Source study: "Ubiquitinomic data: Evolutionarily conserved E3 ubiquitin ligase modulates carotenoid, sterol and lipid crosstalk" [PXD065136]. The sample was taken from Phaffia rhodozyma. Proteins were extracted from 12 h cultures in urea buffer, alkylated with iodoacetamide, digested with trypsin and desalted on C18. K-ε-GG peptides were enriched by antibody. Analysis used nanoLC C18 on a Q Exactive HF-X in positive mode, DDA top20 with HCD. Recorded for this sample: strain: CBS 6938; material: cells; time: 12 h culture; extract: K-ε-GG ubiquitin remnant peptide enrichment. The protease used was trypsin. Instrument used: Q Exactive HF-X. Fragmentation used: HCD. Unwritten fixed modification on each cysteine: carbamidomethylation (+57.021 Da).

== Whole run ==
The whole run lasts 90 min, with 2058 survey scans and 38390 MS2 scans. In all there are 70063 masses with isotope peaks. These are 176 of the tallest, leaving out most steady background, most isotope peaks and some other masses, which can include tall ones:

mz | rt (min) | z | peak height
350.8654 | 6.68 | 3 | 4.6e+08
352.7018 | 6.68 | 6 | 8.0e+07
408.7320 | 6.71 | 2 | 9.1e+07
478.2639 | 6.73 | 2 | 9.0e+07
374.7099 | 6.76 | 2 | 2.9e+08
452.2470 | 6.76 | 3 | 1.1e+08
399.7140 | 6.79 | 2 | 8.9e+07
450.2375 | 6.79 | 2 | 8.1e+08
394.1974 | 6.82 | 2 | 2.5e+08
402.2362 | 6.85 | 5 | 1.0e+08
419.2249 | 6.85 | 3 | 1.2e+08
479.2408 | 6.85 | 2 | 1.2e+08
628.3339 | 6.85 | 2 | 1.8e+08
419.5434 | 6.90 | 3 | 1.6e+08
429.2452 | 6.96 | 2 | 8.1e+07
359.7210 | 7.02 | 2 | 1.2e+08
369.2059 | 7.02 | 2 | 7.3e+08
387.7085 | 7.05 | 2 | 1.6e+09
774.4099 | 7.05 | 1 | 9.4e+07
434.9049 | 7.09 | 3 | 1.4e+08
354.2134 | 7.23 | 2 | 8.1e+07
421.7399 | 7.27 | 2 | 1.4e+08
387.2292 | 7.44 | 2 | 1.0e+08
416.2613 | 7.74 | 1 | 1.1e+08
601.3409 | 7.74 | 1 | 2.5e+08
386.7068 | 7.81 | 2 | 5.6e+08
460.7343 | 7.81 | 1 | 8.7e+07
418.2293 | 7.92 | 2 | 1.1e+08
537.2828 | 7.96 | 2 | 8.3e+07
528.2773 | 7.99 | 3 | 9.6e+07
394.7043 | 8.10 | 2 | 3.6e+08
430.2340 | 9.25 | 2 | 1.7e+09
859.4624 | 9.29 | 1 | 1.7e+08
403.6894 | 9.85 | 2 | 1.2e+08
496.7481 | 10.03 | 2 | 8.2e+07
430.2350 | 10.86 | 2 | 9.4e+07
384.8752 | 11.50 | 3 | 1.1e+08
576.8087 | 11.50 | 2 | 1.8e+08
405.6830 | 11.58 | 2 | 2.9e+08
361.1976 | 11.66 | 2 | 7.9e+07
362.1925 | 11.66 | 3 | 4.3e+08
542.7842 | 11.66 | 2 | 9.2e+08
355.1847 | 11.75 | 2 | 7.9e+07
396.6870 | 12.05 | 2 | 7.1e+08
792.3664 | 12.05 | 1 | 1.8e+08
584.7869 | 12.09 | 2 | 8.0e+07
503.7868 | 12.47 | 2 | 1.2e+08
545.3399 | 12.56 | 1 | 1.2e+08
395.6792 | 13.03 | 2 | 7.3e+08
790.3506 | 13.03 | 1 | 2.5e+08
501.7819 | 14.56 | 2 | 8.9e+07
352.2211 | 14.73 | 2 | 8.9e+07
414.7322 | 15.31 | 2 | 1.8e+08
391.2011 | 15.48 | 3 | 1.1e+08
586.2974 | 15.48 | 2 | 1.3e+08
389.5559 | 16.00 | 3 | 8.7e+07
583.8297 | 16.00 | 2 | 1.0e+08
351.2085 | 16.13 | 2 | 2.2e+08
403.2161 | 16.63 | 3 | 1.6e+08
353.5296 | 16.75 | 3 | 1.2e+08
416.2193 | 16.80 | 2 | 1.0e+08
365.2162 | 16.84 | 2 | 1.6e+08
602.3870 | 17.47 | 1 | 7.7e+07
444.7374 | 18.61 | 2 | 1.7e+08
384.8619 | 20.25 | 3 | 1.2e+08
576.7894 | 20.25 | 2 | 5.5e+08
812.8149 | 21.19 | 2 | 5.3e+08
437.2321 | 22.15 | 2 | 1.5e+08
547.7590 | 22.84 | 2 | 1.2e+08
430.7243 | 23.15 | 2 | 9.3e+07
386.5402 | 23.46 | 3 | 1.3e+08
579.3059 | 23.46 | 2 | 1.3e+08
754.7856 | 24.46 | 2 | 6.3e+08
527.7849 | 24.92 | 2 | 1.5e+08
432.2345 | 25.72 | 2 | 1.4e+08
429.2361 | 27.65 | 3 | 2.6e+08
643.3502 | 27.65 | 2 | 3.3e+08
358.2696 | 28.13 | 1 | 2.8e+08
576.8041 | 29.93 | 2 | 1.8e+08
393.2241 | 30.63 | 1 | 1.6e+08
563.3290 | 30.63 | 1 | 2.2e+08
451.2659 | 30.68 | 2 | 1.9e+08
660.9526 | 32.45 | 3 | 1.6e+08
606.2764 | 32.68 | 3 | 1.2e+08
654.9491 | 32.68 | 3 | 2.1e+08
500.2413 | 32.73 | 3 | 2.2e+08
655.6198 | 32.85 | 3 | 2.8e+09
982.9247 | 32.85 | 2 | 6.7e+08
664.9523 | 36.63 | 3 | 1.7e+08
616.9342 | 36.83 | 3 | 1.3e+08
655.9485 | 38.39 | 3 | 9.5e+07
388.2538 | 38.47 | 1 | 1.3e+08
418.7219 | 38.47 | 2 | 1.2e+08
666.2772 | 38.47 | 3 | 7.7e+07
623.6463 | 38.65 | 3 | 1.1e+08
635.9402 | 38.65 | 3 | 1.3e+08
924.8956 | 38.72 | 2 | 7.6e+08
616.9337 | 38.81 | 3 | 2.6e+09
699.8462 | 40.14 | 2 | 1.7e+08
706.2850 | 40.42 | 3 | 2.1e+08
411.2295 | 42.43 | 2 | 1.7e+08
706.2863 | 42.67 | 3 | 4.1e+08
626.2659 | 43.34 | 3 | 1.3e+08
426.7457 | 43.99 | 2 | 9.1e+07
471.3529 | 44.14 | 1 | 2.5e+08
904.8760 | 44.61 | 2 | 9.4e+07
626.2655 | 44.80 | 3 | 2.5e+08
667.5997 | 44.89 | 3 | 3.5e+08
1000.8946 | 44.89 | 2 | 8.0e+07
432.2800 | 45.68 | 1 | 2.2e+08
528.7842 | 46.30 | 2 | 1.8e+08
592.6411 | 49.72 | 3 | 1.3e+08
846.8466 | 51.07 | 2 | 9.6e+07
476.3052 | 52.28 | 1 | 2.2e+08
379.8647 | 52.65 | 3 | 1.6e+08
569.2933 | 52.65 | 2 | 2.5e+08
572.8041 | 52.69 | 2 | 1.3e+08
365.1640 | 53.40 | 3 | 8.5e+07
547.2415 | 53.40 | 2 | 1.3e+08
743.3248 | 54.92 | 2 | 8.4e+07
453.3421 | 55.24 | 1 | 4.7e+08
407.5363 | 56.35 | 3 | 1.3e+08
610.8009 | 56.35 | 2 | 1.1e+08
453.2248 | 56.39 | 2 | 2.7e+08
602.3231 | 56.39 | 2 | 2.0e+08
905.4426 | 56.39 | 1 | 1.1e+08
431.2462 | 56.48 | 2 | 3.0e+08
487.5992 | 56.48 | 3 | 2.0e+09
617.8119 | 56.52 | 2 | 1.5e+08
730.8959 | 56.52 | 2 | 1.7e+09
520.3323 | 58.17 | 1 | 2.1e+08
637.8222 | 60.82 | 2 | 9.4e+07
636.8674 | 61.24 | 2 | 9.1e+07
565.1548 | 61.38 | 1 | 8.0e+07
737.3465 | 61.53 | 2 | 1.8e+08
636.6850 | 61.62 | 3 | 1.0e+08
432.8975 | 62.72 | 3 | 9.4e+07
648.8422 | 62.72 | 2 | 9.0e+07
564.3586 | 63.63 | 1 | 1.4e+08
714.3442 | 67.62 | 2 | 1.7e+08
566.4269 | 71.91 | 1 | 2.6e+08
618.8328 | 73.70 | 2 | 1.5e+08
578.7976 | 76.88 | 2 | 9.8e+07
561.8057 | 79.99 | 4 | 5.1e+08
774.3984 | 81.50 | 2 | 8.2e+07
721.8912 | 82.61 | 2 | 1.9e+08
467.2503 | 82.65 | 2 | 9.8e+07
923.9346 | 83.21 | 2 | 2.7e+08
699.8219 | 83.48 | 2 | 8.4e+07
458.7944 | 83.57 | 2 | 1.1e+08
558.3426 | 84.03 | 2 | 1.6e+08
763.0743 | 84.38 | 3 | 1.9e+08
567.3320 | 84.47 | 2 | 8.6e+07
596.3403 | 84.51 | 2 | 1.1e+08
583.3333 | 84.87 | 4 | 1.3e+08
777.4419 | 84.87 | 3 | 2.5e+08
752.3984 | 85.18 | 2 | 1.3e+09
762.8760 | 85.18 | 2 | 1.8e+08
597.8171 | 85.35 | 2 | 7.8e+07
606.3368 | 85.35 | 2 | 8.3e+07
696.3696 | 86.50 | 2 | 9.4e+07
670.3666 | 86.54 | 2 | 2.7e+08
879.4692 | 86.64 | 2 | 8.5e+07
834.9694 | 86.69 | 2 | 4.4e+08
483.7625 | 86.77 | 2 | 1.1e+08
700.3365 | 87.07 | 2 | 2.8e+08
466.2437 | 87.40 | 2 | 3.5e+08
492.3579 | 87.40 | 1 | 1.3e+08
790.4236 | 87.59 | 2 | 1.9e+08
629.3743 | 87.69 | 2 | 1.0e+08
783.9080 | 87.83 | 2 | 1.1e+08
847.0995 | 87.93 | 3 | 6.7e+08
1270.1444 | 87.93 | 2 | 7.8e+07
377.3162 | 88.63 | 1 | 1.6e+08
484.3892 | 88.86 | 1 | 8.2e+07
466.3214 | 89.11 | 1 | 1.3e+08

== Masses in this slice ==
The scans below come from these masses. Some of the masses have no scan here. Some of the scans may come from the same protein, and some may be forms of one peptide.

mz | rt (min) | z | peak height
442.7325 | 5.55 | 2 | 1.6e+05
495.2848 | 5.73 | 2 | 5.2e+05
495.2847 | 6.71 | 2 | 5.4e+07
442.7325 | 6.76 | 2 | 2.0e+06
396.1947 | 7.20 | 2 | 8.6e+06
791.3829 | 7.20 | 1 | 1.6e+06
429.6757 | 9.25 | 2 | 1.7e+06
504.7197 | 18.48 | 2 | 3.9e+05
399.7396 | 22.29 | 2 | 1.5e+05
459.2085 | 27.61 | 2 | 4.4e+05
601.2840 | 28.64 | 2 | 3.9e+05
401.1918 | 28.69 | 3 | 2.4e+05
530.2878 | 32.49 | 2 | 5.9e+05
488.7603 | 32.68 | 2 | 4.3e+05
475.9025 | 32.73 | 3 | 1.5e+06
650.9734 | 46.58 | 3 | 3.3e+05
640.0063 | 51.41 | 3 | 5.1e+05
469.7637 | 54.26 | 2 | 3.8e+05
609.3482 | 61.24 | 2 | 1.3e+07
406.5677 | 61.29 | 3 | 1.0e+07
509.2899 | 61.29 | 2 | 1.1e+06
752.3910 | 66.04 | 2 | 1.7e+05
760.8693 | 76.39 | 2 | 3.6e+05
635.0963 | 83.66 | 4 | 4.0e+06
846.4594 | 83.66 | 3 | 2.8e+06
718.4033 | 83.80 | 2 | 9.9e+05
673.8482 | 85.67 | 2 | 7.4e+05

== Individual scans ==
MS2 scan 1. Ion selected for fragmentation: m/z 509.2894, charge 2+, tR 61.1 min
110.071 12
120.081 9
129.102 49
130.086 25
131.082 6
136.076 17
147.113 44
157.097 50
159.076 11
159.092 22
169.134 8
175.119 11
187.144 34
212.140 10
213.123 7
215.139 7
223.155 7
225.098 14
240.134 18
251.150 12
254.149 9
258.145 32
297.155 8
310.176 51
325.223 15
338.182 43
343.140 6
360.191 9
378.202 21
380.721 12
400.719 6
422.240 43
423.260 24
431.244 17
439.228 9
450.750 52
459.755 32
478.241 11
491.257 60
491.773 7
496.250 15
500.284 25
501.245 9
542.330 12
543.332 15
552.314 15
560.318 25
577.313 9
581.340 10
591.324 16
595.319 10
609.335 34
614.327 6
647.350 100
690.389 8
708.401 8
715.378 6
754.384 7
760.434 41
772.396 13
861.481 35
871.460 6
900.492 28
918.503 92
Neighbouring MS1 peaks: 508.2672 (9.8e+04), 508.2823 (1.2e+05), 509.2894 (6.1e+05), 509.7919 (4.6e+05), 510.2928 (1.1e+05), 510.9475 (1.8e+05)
Ions assigned:
mz,ion
110.071,immonium H
129.102,a2
130.086,y1-NH3
131.082,GT-CO internal
136.076,immonium Y
147.113,y1
157.097,b2
159.076,GT internal
187.144,TL-CO internal
215.139,TL internal
223.155,HI-CO internal
225.098,SH internal
240.134,b3-H2O
251.150,HI internal
258.145,b3
310.176,y2
338.182,LSH internal
380.721,y6 2+
422.240,y7-H2O 2+
423.260,y3
431.244,y7 2+
439.228,TLSH internal
450.750,y8-H2O 2+
459.755,y8 2+
500.284,parent-H2O 2+
501.245,SHIY internal
560.318,y4
577.313,b6-H2O
595.319,b6
647.350,y5
690.389,b7-H2O
708.401,b7
760.434,y6
861.481,y7
871.460,b8
900.492,y8-H2O
918.503,y8
First choice: VGTLSHIYK
Conf.: 99%

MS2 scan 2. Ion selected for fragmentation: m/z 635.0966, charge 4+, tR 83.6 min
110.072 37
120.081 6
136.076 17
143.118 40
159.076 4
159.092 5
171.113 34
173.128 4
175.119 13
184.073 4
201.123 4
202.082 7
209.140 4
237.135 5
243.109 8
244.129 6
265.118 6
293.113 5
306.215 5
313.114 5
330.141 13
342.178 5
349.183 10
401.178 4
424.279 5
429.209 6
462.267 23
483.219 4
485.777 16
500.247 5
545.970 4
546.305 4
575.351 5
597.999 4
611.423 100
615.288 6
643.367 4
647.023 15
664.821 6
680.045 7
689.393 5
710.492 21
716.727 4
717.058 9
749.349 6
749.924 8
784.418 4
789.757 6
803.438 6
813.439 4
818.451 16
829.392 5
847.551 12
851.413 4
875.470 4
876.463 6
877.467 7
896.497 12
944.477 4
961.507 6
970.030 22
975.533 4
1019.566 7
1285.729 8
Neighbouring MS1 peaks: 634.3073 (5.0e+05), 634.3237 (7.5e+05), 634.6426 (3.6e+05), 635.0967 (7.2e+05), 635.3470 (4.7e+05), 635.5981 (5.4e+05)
Ions assigned:
mz,ion
110.072,immonium H
120.081,immonium F
136.076,immonium Y
143.118,a2
159.076,AS internal
171.113,b2
175.119,y1
184.073,SN-H2O internal
202.082,SN internal
209.140,VH-CO internal
237.135,VH internal
243.109,NQ internal
265.118,TY internal
306.215,y5 2+
330.141,SNQ internal
342.178,NQV internal
401.178,ASNQ internal
424.279,y7 2+
429.209,SNQV internal
462.267,y12 3+
483.219,b5-NH3
500.247,b5
545.970,y14 3+
546.305,y14 3+ 13C
597.999,y16 3+
611.423,y5
643.367,y11 2+
647.023,y17 3+
680.045,y18 3+
710.492,y6
749.924,y13 2+
789.757,y21 3+
813.439,y22 3+
818.451,y14 2+
847.551,y7
896.497,y16 2+
970.030,y17 2+
1019.566,y18 2+
1285.729,y11
First choice: VASNQVFGVHNVSSTYHVPLLLR
Conf.: 99%

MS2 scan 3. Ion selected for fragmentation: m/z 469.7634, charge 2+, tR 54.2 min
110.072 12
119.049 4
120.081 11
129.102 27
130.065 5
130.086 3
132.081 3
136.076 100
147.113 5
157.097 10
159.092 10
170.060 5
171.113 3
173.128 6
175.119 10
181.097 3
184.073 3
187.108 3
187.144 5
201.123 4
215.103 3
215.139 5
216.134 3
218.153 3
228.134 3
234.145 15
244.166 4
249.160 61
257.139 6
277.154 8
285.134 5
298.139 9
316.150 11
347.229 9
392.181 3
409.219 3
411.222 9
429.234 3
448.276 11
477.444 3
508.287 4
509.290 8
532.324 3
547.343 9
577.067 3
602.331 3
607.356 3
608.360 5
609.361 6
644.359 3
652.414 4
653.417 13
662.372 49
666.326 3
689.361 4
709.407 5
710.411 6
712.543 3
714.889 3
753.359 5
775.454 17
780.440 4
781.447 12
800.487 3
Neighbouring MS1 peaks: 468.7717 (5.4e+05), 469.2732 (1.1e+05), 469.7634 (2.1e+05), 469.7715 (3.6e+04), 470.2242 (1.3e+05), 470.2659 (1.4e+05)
Ions assigned:
mz,ion
129.102,y1-H2O
130.086,y1-NH3
136.076,immonium Y
147.113,y1
173.128,VT-CO internal
187.108,DV-CO internal
187.144,TL-CO internal
201.123,VT internal
215.103,DV internal
215.139,TL internal
216.134,y2-H2O
234.145,y2
249.160,a2
277.154,b2
298.139,DVT-H2O internal
316.150,DVT internal
347.229,y3
392.181,b3
429.234,LDVT internal
448.276,y4
547.343,y5
644.359,y6-H2O
662.372,y6
775.454,y7
First choice: YLDVTLSK
Conf.: 99%
Likely co-fragmented peptide: GVATVVFSR, 2+, precursor 468.27. Ions: b2 157.097, y1 175.119, b3 228.134, y3 409.219, y4 508.287, y5 607.356

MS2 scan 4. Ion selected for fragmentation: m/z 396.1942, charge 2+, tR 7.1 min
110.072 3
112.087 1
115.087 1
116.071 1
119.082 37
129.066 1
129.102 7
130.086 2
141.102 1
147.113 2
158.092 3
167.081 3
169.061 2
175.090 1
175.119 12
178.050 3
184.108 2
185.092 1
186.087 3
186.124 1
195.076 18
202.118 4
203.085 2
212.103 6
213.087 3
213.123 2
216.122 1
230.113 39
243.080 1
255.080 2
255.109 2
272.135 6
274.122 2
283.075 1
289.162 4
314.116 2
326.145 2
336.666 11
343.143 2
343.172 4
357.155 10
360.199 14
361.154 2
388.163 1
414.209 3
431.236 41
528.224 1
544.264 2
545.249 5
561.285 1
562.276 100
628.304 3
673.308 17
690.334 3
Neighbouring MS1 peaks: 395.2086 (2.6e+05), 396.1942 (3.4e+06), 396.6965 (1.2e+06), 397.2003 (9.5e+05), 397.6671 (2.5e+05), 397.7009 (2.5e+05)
Ions assigned:
mz,ion
112.087,immonium R-NH3
158.092,y1-NH3
175.090,MA-CO internal
175.119,y1
186.087,AN internal
202.118,a2
203.085,MA internal
212.103,b2-H2O
213.087,b2-NH3
216.122,y4 2+
230.113,b2
272.135,y2-NH3
274.122,MAA internal
289.162,y2
343.143,b3-H2O
343.172,y3-NH3
360.199,y3
361.154,b3
388.163,MAAN internal
414.209,y4-NH3
431.236,y4
545.249,y5-NH3
562.276,y5
673.308,y6-NH3
690.334,y6
First choice: TQMAANR
Conf.: 99%

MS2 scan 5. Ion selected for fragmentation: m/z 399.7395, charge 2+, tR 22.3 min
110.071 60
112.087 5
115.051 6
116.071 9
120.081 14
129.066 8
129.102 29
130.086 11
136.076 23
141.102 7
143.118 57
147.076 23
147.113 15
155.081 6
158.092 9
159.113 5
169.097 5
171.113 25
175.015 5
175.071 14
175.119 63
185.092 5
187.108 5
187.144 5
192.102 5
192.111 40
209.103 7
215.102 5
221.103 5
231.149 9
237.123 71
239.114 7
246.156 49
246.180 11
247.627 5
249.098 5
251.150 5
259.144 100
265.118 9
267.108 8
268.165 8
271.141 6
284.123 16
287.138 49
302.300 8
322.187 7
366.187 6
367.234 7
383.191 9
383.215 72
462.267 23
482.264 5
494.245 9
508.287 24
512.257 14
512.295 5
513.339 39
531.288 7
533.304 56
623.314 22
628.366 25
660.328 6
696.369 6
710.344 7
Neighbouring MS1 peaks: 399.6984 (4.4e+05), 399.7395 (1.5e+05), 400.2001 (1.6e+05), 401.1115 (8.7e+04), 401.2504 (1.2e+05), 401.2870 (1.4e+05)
Ions assigned:
mz,ion
129.102,y1-H2O
130.086,y1-NH3
143.118,a2
147.113,y1
171.113,b2
246.180,y2
383.191,b4
513.339,y5
628.366,y6
First choice: AVDPAVVK
Conf.: 65%
Lower-ranked matches: IGDPVGIK (10%)

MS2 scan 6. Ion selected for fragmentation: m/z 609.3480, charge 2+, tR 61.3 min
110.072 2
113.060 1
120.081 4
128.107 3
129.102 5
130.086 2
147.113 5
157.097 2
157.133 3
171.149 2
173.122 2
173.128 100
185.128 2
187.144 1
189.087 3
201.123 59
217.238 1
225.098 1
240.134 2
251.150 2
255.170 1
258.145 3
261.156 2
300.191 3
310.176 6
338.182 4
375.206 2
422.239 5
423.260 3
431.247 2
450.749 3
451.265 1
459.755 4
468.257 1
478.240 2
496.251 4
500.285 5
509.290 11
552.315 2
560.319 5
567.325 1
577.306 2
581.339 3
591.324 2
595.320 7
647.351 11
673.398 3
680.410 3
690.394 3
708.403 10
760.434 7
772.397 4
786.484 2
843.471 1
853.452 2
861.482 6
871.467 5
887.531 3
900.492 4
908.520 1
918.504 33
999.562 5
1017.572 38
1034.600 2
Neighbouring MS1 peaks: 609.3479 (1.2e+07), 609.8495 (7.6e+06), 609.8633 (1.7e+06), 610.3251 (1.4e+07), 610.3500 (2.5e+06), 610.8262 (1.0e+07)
Against scan 1, this peptide measures about 200.12 Da heavier. Shared peaks include scan 1's y3, y4, y5, y6, y7, y7 2+, y8 and y8 2+. Moved by the same mass: that scan's b7 to 908.520 (b9 here).
Ions assigned:
mz,ion
110.072,immonium H
129.102,y1-H2O
130.086,y1-NH3
147.113,y1
157.097,VG internal
173.128,a2
201.123,b2
225.098,SH internal
240.134,VGT-H2O internal
251.150,HI internal
258.145,VGT internal
300.191,b3
310.176,y2
338.182,LSH internal
422.239,y7-H2O 2+
423.260,y3
431.247,y7 2+
450.749,y8-H2O 2+
451.265,LSHI internal
459.755,y8 2+
500.285,y9-H2O 2+
509.290,y9 2+
560.319,y4
647.351,y5
760.434,y6
843.471,y7-H2O
861.482,y7
900.492,y8-H2O
908.520,b9
918.504,y8
999.562,y9-H2O
1017.572,y9
First choice: TVVGTLSHIYK
Conf.: 99%

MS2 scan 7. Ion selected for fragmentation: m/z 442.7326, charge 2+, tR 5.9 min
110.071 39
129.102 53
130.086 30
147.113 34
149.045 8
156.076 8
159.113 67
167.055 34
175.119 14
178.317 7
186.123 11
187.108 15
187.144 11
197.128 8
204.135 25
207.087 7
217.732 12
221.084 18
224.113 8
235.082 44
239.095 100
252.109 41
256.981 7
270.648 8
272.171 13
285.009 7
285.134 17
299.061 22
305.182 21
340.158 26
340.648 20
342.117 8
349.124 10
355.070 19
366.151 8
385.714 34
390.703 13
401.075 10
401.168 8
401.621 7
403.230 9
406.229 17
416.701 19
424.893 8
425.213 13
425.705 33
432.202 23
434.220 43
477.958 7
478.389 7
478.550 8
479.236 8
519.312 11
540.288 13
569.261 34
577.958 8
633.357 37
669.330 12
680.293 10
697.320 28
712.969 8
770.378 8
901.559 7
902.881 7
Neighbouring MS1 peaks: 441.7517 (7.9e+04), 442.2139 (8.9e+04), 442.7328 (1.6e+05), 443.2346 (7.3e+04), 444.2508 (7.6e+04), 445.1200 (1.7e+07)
Ions assigned:
mz,ion
110.071,immonium H
129.102,y1-H2O
130.086,y1-NH3
147.113,y1
186.123,y2-H2O
187.108,y2-NH3
204.135,y2
224.113,a2
235.082,b2-NH3
252.109,b2
305.182,y3
349.124,b3-NH3
366.151,b3
385.714,y7 2+
406.229,y4
434.220,parent-NH3 2+
479.236,b4
519.312,y5
633.357,y6
First choice: NHNLTTGK
Conf.: 99%

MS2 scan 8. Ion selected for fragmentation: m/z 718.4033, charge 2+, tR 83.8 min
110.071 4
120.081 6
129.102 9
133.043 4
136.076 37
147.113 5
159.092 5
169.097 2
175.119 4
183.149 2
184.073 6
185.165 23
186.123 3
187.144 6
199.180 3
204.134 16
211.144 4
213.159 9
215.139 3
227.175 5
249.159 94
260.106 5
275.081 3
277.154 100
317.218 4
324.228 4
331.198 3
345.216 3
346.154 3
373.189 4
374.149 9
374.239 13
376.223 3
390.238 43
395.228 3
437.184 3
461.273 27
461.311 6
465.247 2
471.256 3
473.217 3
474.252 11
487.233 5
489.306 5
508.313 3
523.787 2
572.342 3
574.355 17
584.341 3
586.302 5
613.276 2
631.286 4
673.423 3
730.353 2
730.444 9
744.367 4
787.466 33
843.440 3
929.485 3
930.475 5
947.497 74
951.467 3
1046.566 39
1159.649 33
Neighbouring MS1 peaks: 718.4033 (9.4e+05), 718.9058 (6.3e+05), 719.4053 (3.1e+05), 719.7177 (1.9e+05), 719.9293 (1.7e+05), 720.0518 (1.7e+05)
Ions assigned:
mz,ion
129.102,y1-H2O
133.043,immonium C(cam)
136.076,immonium Y
147.113,y1
185.165,LV-CO internal
186.123,y2-H2O
199.180,IL-CO internal
204.134,y2
213.159,LV internal
227.175,IL internal
249.159,a2
260.106,VC internal
275.081,CGG internal
277.154,b2
317.218,y3
373.189,LVC internal
374.149,VCGG internal
374.239,y4
390.238,b3
461.273,y5
461.311,a4
465.247,y10-H2O 2+
474.252,y10 2+
489.306,b4
523.787,y11 2+
574.355,y6
673.423,y7
730.444,y8
787.466,y9
929.485,y10-H2O
930.475,y10-NH3
947.497,y10
1046.566,y11
1159.649,y12
First choice: YILVCGGVISGIGK
Conf.: 99%

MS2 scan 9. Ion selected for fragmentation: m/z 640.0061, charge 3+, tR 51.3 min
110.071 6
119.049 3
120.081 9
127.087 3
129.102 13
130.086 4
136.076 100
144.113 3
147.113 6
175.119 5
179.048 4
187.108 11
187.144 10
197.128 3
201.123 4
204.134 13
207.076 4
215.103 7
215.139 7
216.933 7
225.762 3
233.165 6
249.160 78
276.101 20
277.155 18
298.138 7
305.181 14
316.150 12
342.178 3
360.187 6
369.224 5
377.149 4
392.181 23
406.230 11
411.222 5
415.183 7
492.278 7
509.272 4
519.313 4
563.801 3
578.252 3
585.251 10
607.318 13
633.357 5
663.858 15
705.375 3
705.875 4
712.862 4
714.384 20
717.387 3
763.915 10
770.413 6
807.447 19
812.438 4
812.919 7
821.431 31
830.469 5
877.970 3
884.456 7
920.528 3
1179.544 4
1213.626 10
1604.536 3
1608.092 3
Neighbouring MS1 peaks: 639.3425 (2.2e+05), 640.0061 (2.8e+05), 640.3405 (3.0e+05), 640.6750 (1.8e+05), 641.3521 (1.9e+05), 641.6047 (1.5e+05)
Against scan 3, the neutral mass is about 979.48 Da heavier. Shared peaks include scan 3's b2, b3 and y1. Shifted by that mass: that scan's y2 to 1213.626 (y10 here).
Ions assigned:
mz,ion
110.071,immonium H
129.102,y1-H2O
130.086,y1-NH3
136.076,immonium Y
147.113,y1
187.108,y2-NH3
187.144,TL-CO internal
197.128,TL-H2O internal
201.123,VT internal
204.134,y2
215.103,DV internal
215.139,TL internal
249.160,a2
277.155,b2
298.138,DVT-H2O internal
305.181,y3
316.150,DVT internal
392.181,b3
406.230,y4
519.313,y5
563.801,y9 2+
607.318,y10 2+
633.357,y6
663.858,y11 2+
705.375,b6
705.875,y12-NH3 2+
714.384,y12 2+
763.915,y13 2+
770.413,y7
812.919,y14-NH3 2+
821.431,y14 2+
877.970,y15 2+
884.456,y8
1213.626,y10
First choice: YLDVTLSK(gg)NHNLTTGK
Conf.: 99%

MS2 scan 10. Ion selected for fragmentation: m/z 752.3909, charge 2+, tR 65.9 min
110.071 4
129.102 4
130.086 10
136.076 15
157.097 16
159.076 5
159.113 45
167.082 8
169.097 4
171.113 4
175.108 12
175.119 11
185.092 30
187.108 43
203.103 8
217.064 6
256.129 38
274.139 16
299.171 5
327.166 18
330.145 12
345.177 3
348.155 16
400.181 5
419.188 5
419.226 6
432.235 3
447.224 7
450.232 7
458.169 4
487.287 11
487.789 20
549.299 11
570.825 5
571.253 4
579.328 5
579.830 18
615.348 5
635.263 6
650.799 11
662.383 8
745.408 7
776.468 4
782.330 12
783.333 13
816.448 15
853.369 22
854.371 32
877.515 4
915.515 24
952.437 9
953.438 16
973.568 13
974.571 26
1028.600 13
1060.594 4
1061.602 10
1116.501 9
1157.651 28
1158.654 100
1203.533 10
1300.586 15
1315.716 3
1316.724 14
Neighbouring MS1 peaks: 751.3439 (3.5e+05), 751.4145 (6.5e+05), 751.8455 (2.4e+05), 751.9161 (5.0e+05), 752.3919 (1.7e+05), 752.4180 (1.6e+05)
Ions assigned:
mz,ion
159.076,b2
175.119,y1
432.235,y3
458.169,b5-H2O
571.253,b6-H2O
745.408,y5
816.448,y6
915.515,y7
1028.600,y8
First choice: GTEGMIVAAK(gg)WAR
Conf.: 90%
Likely co-fragmented peptide: SVSAPSPTLIVSTSR, 2+, precursor 751.42. Ions: b2 187.108, b3 274.139, b4 345.177, y4 450.232, y5 549.299, y6 662.383, y9 973.568, y10 1060.594, y11 1157.651, y13 1315.716

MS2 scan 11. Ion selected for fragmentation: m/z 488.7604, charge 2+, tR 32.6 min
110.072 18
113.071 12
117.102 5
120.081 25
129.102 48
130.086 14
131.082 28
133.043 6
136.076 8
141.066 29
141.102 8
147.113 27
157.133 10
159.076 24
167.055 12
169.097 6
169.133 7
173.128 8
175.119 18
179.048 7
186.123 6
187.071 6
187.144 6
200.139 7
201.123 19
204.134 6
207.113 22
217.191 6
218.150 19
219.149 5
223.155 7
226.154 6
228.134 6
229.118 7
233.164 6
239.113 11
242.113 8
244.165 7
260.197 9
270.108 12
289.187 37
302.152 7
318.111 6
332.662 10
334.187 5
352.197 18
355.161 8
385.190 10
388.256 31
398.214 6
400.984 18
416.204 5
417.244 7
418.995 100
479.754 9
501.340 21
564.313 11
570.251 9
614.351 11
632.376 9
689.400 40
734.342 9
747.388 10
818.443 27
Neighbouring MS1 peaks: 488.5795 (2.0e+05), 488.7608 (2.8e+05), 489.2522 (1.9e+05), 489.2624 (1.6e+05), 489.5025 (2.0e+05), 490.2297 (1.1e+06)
Against scan 10, this peptide measures about 527.26 Da lighter. The peaks in common include scan 10's b2. Shifted by that mass: scan 10's y5 to 218.150 (y2 here), y6 to 289.187 (y3 here), y7 to 388.256 (y4 here), y8 to 501.340 (y5 here).
Ions assigned:
mz,ion
129.102,y1-H2O
130.086,y1-NH3
131.082,a2
141.066,b2-H2O
147.113,y1
159.076,b2
200.139,y2-H2O
201.123,y2-NH3
218.150,y2
270.108,b3-H2O
289.187,y3
302.152,GMI internal
318.111,EGM internal
388.256,y4
479.754,parent-H2O 2+
501.340,y5
632.376,y6
689.400,y7
818.443,y8
First choice: GTEGMIVAAK
Conf.: 99%

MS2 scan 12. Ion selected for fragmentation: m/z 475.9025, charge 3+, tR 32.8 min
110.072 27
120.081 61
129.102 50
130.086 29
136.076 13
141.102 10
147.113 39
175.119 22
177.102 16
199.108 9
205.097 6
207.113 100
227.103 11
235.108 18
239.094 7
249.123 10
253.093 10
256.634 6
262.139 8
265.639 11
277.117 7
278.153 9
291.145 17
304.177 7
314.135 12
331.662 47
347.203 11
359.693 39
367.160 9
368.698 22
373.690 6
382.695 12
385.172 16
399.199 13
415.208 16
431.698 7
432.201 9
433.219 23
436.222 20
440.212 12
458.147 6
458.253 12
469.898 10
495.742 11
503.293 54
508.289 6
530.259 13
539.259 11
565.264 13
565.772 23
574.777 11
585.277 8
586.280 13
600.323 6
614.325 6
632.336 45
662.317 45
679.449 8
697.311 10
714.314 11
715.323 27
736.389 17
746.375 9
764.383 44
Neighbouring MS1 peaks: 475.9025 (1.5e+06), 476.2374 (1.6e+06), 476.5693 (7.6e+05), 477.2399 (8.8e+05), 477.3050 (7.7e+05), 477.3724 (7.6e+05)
Ions assigned:
mz,ion
110.072,immonium H
120.081,immonium F
129.102,y1-H2O
130.086,y1-NH3
147.113,y1
199.108,PE-CO internal
227.103,PE internal
249.123,a2
256.634,b4-H2O 2+
265.639,b4 2+
277.117,b2
278.153,y2
304.177,FR internal
314.135,PES internal
331.662,y6 2+
373.690,b6-H2O 2+
382.695,b6 2+
385.172,PESA internal
415.208,b3-H2O
433.219,b3
436.222,y4
469.898,parent-H2O 3+
495.742,b8 2+
530.259,b9-H2O 2+
539.259,b9 2+
565.264,y5
565.772,b10-H2O 2+
574.777,b10 2+
662.317,y6
736.389,a6
746.375,b6-H2O
764.383,b6
First choice: EFRPPHPESAMK
Conf.: 99%

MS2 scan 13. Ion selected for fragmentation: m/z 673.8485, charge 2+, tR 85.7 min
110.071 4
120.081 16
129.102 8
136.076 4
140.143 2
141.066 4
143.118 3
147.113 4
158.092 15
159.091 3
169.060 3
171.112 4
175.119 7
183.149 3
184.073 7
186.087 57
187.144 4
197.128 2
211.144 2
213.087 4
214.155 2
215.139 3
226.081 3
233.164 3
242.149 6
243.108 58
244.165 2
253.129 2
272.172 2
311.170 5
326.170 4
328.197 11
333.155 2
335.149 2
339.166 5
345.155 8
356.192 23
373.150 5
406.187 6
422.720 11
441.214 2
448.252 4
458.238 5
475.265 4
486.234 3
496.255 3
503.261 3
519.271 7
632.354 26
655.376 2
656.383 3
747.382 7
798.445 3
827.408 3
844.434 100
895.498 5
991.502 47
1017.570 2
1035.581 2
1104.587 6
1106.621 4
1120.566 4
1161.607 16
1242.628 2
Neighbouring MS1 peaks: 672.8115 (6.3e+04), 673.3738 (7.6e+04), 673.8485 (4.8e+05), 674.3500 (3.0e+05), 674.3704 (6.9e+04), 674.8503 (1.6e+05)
Ions assigned:
mz,ion
120.081,immonium F
143.118,GL-CO internal
158.092,a2
169.060,b2-NH3
171.112,GL internal
175.119,y1
186.087,b2
213.087,PD internal
226.081,b3-NH3
242.149,AGL internal
243.108,b3
326.170,PDI internal
328.197,a4
335.149,y2
339.166,b4-NH3
356.192,b4
406.187,y3
422.720,y7 2+
475.265,a5
486.234,b5-NH3
496.255,y8 2+
503.261,b5
519.271,y4
632.354,y5
747.382,y6
827.408,y7-NH3
844.434,y7
991.502,y8
1104.587,y9
1161.607,y10
First choice: NAGLFPDIIACR
Conf.: 99%

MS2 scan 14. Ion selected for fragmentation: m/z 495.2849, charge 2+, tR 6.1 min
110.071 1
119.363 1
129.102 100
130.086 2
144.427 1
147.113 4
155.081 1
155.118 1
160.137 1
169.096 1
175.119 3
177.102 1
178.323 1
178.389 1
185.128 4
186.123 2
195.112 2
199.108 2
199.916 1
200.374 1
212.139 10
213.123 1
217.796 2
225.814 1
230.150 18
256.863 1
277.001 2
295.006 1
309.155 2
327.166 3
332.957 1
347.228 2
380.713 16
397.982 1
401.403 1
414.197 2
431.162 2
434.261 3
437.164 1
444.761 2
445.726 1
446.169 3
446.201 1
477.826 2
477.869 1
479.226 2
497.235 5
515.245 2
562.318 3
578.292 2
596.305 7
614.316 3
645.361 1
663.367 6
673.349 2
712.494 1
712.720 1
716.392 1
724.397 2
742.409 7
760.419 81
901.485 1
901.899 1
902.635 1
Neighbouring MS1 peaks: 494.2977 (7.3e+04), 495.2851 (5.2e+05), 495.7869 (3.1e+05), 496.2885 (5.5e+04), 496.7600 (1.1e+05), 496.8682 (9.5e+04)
Ions assigned:
mz,ion
129.102,y1-H2O
130.086,y1-NH3
147.113,y1
199.108,PT internal
212.139,b2-H2O
213.123,b2-NH3
230.150,b2
309.155,PTQ-H2O internal
327.166,PTQ internal
347.228,y3
380.713,y7 2+
414.197,PTQS internal
434.261,y4
444.761,y8 2+
515.245,PTQST internal
562.318,y5
614.316,PTQSTV internal
645.361,y6-H2O
663.367,y6
742.409,y7-H2O
760.419,y7
First choice: TKPTQSTVK
Conf.: 99%

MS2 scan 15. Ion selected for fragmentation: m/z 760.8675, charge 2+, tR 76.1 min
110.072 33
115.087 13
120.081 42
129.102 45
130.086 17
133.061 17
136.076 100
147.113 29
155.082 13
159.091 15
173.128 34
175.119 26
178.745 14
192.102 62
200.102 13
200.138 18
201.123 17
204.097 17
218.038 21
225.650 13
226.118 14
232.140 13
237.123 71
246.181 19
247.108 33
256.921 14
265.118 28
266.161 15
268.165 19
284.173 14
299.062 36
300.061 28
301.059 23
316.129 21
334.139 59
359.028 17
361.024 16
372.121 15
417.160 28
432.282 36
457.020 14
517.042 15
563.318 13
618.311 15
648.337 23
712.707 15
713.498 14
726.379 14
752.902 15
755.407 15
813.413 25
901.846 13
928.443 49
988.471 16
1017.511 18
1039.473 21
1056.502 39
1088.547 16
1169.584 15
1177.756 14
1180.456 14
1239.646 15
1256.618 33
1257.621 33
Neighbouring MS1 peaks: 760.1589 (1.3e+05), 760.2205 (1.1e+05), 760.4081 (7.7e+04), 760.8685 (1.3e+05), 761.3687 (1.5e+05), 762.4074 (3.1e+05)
Ions assigned:
mz,ion
129.102,y1-H2O
130.086,y1-NH3
136.076,immonium Y
147.113,y1
237.123,a2
246.181,y2
247.108,b2-H2O
265.118,b2
334.139,b3-H2O
432.282,y4
563.318,y5
726.379,y6
813.413,y7
928.443,y8
1039.473,y9-NH3
1056.502,y9
1169.584,y10
1256.618,y11
1257.621,y11 13C
First choice: YTSLQDSYMSVVK
Conf.: 99%

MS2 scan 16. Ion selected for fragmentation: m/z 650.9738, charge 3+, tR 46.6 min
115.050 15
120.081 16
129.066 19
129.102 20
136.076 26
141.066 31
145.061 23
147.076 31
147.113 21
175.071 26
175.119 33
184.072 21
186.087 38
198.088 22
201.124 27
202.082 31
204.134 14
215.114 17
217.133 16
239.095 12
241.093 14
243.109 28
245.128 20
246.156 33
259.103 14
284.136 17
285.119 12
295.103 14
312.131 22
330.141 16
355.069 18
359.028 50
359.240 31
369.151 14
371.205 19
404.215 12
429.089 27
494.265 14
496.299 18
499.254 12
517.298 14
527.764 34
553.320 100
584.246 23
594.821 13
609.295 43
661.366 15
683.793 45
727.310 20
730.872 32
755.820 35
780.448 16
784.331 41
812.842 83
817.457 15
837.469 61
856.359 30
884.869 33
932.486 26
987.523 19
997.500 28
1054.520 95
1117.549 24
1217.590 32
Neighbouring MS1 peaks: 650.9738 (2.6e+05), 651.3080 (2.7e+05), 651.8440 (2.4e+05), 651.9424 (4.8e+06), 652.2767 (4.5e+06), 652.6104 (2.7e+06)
Ions assigned:
mz,ion
120.081,immonium F
129.102,y1-H2O
147.076,a2
147.113,y1
175.071,b2
404.215,y3
517.298,y4
730.872,y11 2+
1117.549,y8
First choice: SSNSDPFVNDEK(gg)IQEK
Conf.: 90%

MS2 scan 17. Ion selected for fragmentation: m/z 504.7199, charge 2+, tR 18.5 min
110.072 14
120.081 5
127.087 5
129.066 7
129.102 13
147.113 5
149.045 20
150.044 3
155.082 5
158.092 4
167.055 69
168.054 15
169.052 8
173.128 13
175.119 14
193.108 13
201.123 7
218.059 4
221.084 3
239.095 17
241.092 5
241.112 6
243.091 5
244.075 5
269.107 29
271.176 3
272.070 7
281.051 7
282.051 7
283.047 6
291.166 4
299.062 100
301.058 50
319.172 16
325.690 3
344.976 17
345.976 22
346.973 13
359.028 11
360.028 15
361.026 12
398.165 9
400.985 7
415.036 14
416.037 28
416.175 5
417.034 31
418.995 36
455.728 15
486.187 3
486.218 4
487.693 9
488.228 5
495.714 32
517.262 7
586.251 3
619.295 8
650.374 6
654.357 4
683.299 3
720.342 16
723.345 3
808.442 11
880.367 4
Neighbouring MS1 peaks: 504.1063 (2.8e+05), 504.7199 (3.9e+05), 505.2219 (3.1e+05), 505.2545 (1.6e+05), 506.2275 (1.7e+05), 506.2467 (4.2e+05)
Ions assigned:
mz,ion
158.092,y1-NH3
175.119,y1
272.070,b2-NH3
319.172,y3
488.228,y4-NH3
495.714,parent-H2O 2+
619.295,y5
720.342,y6
880.367,y7
First choice: QCTNWGSR
Conf.: 90%

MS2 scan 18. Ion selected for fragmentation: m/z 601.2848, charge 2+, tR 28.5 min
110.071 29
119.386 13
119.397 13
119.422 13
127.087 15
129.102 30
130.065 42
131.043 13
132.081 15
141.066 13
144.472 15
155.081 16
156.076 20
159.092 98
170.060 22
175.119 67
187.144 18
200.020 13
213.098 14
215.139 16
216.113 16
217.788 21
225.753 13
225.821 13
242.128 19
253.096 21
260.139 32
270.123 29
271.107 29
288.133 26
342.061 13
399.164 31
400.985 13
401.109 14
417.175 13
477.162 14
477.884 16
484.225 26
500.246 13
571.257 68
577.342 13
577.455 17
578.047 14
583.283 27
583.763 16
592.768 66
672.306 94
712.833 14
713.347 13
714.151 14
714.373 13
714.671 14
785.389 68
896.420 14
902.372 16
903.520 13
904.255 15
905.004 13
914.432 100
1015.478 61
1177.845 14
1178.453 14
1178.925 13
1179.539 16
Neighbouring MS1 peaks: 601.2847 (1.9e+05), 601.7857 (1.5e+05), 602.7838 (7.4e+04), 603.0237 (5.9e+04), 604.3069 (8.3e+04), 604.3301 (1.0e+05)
Ions assigned:
mz,ion
110.071,immonium H
159.092,immonium W
175.119,y1
187.144,LT-CO internal
215.139,LT internal
260.139,a2
270.123,b2-H2O
288.133,b2
399.164,b3-H2O
417.175,b3
484.225,y4
571.257,y5
592.768,parent-NH3 2+
672.306,y6
785.389,y7
896.420,y8-H2O
914.432,y8
1015.478,y9
First choice: WTELTSGHDR
Conf.: 99%

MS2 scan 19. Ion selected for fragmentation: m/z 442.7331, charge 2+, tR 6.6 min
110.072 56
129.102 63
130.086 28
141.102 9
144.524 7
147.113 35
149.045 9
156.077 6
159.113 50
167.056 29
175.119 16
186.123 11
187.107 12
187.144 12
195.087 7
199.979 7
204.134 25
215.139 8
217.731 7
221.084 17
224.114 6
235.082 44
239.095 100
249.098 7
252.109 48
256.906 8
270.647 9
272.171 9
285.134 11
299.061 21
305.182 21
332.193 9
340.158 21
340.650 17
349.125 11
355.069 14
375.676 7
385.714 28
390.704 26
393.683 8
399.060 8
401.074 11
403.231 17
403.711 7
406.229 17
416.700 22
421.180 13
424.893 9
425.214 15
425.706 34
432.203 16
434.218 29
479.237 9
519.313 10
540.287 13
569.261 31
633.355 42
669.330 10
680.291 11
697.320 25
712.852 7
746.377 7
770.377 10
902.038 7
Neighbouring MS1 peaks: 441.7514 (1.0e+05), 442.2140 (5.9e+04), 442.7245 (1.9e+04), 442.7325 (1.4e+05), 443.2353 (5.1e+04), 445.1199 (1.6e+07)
The same precursor as scan 7. The peaks in common include that scan's b4, y1, y2, y3, y4, y5, y6 and y7 2+.
Ions assigned:
mz,ion
110.072,immonium H
129.102,y1-H2O
130.086,y1-NH3
147.113,y1
186.123,y2-H2O
187.107,y2-NH3
204.134,y2
224.114,a2
235.082,b2-NH3
252.109,b2
305.182,y3
349.125,b3-NH3
385.714,y7 2+
406.229,y4
434.218,parent-NH3 2+
479.237,b4
519.313,y5
633.355,y6
First choice: NHNLTTGK
Conf.: 99%

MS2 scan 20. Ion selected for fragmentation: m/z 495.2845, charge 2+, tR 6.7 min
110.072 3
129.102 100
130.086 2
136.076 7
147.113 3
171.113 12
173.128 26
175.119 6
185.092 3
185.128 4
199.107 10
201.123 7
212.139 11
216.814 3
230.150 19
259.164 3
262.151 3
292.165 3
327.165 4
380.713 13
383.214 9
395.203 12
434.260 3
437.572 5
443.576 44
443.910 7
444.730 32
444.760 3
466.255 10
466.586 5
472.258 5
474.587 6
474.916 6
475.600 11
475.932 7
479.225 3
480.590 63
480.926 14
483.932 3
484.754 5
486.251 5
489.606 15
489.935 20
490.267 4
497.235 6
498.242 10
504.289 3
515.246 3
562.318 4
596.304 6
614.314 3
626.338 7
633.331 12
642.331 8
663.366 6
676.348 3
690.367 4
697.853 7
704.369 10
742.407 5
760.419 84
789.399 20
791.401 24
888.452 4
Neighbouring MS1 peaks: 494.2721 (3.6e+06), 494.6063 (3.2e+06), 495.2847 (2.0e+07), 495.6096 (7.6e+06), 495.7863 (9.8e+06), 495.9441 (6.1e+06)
The same precursor as scan 14. Recurring here: that scan's b2, y1, y4, y5, y6, y7, y7 2+ and y8 2+.
Ions assigned:
mz,ion
129.102,y1-H2O
130.086,y1-NH3
147.113,y1
212.139,b2-H2O
230.150,b2
380.713,y7 2+
434.260,y4
444.760,y8 2+
562.318,y5
663.366,y6
742.407,y7-H2O
760.419,y7
First choice: TKPTQSTVK
Conf.: 99%

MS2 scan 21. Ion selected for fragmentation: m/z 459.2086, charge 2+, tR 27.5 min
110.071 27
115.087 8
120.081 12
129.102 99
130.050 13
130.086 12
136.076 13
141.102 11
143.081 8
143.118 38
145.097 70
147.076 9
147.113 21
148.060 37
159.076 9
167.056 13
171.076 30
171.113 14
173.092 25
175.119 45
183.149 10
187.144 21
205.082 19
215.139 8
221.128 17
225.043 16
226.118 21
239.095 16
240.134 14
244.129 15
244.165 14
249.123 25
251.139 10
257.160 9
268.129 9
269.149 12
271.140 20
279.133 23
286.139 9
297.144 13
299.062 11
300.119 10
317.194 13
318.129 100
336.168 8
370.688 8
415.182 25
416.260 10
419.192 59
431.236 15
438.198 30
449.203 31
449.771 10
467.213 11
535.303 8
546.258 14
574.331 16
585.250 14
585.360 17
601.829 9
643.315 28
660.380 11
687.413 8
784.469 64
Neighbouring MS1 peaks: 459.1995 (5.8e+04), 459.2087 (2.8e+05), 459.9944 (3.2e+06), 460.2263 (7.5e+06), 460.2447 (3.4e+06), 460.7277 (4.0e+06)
Ions assigned: none made
First choice: not identified
Seems to contain ions of: TASSDKPLSAVAAR, 3+, precursor 458.58. Ions: b2 173.092, y1 175.119, y3 317.194, y4 416.260, y6 574.331, y7 687.413, y8 784.469

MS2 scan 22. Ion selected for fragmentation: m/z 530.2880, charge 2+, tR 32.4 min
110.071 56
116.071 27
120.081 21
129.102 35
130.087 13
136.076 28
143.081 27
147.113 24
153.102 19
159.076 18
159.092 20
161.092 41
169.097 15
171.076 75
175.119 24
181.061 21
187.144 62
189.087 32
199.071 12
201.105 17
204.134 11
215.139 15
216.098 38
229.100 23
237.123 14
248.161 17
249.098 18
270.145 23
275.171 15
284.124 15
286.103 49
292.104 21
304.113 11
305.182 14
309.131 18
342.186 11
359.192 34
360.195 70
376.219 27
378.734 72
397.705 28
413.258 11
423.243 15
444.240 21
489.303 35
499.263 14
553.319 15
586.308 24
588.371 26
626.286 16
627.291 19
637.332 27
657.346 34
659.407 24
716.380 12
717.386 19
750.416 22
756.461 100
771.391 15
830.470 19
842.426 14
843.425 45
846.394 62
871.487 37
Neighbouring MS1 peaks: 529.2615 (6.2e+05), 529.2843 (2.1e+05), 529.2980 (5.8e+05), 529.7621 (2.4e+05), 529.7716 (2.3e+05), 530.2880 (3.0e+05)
Ions assigned:
mz,ion
129.102,y1-H2O
130.087,y1-NH3
147.113,y1
161.092,a2
171.076,b2-H2O
189.087,b2
248.161,y2
284.124,DPA internal
286.103,b3-H2O
304.113,b3
305.182,y3
359.192,y4-NH3
376.219,y4
378.734,y8 2+
489.303,y5
588.371,y6
659.407,y7
756.461,y8
871.487,y9
First choice: STDPAVLAGTK
Conf.: 99%

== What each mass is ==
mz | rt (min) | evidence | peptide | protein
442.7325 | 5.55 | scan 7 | NHNLTTGK | CTP synthase (A0A0F7SNE7)
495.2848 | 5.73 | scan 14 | TKPTQSTVK | CTP synthase (A0A0F7SNE7)
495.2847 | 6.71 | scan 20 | TKPTQSTVK | CTP synthase (A0A0F7SNE7)
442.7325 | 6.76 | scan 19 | NHNLTTGK | CTP synthase (A0A0F7SNE7)
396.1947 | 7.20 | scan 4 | TQMAANR | Mitochondrial carrier (A0A0F7SJV1)
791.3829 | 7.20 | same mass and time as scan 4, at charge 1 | TQMAANR | Mitochondrial carrier (A0A0F7SJV1)
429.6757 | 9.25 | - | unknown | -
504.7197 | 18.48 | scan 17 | QCTNWGSR | Mitochondrial carrier (A0A0F7SJV1)
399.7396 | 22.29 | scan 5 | AVDPAVVK (uncertain) | CTP synthase (A0A0F7SNE7), if the peptide is right
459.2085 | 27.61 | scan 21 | unknown | -
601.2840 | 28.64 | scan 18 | WTELTSGHDR | CTP synthase (A0A0F7SNE7)
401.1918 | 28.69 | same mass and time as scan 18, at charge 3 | WTELTSGHDR | CTP synthase (A0A0F7SNE7)
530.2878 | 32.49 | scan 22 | STDPAVLAGTK | Mitochondrial carrier (A0A0F7SJV1)
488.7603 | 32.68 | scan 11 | GTEGMIVAAK | CTP synthase (A0A0F7SNE7)
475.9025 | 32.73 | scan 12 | EFRPPHPESAMK | CTP synthase (A0A0F7SNE7)
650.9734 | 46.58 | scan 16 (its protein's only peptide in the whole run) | SSNSDPFVNDEK(gg)IQEK | Lysosomal dipeptide transporter MFSD1 (A0A0F7SLQ5) (rests on one peptide)
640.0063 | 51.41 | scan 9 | YLDVTLSK(gg)NHNLTTGK | CTP synthase (A0A0F7SNE7)
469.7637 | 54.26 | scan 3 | YLDVTLSK | CTP synthase (A0A0F7SNE7)
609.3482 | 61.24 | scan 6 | TVVGTLSHIYK | Mitochondrial carrier (A0A0F7SJV1)
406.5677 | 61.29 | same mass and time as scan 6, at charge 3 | TVVGTLSHIYK | Mitochondrial carrier (A0A0F7SJV1)
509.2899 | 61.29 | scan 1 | VGTLSHIYK | Mitochondrial carrier (A0A0F7SJV1)
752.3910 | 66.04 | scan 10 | GTEGMIVAAK(gg)WAR | CTP synthase (A0A0F7SNE7)
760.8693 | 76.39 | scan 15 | YTSLQDSYMSVVK | CTP synthase (A0A0F7SNE7)
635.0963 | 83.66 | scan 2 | VASNQVFGVHNVSSTYHVPLLLR | CTP synthase (A0A0F7SNE7)
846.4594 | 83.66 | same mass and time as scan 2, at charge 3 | VASNQVFGVHNVSSTYHVPLLLR | CTP synthase (A0A0F7SNE7)
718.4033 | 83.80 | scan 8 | YILVCGGVISGIGK | CTP synthase (A0A0F7SNE7)
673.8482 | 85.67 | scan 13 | NAGLFPDIIACR | CTP synthase (A0A0F7SNE7)

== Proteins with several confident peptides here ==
- Scans 1, 4, 6, 17 and 22: 5 peptides of Mitochondrial carrier (A0A0F7SJV1, Phaffia rhodozyma). These scans cover residues 41-47, 177-184, 242-252 and 255-265 of its 304 residues.
- Scans 2, 3, 7, 8, 9, 10, 11, 12, 13, 14, 15, 18, 19 and 20: 12 peptides of CTP synthase (A0A0F7SNE7, Phaffia rhodozyma). These scans cover residues 4-17, 78-93, 193-201, 205-216, 235-257, 291-300, 313-325, 383-395 and 577-588 of its 613 residues. Scan 5 may belong here too.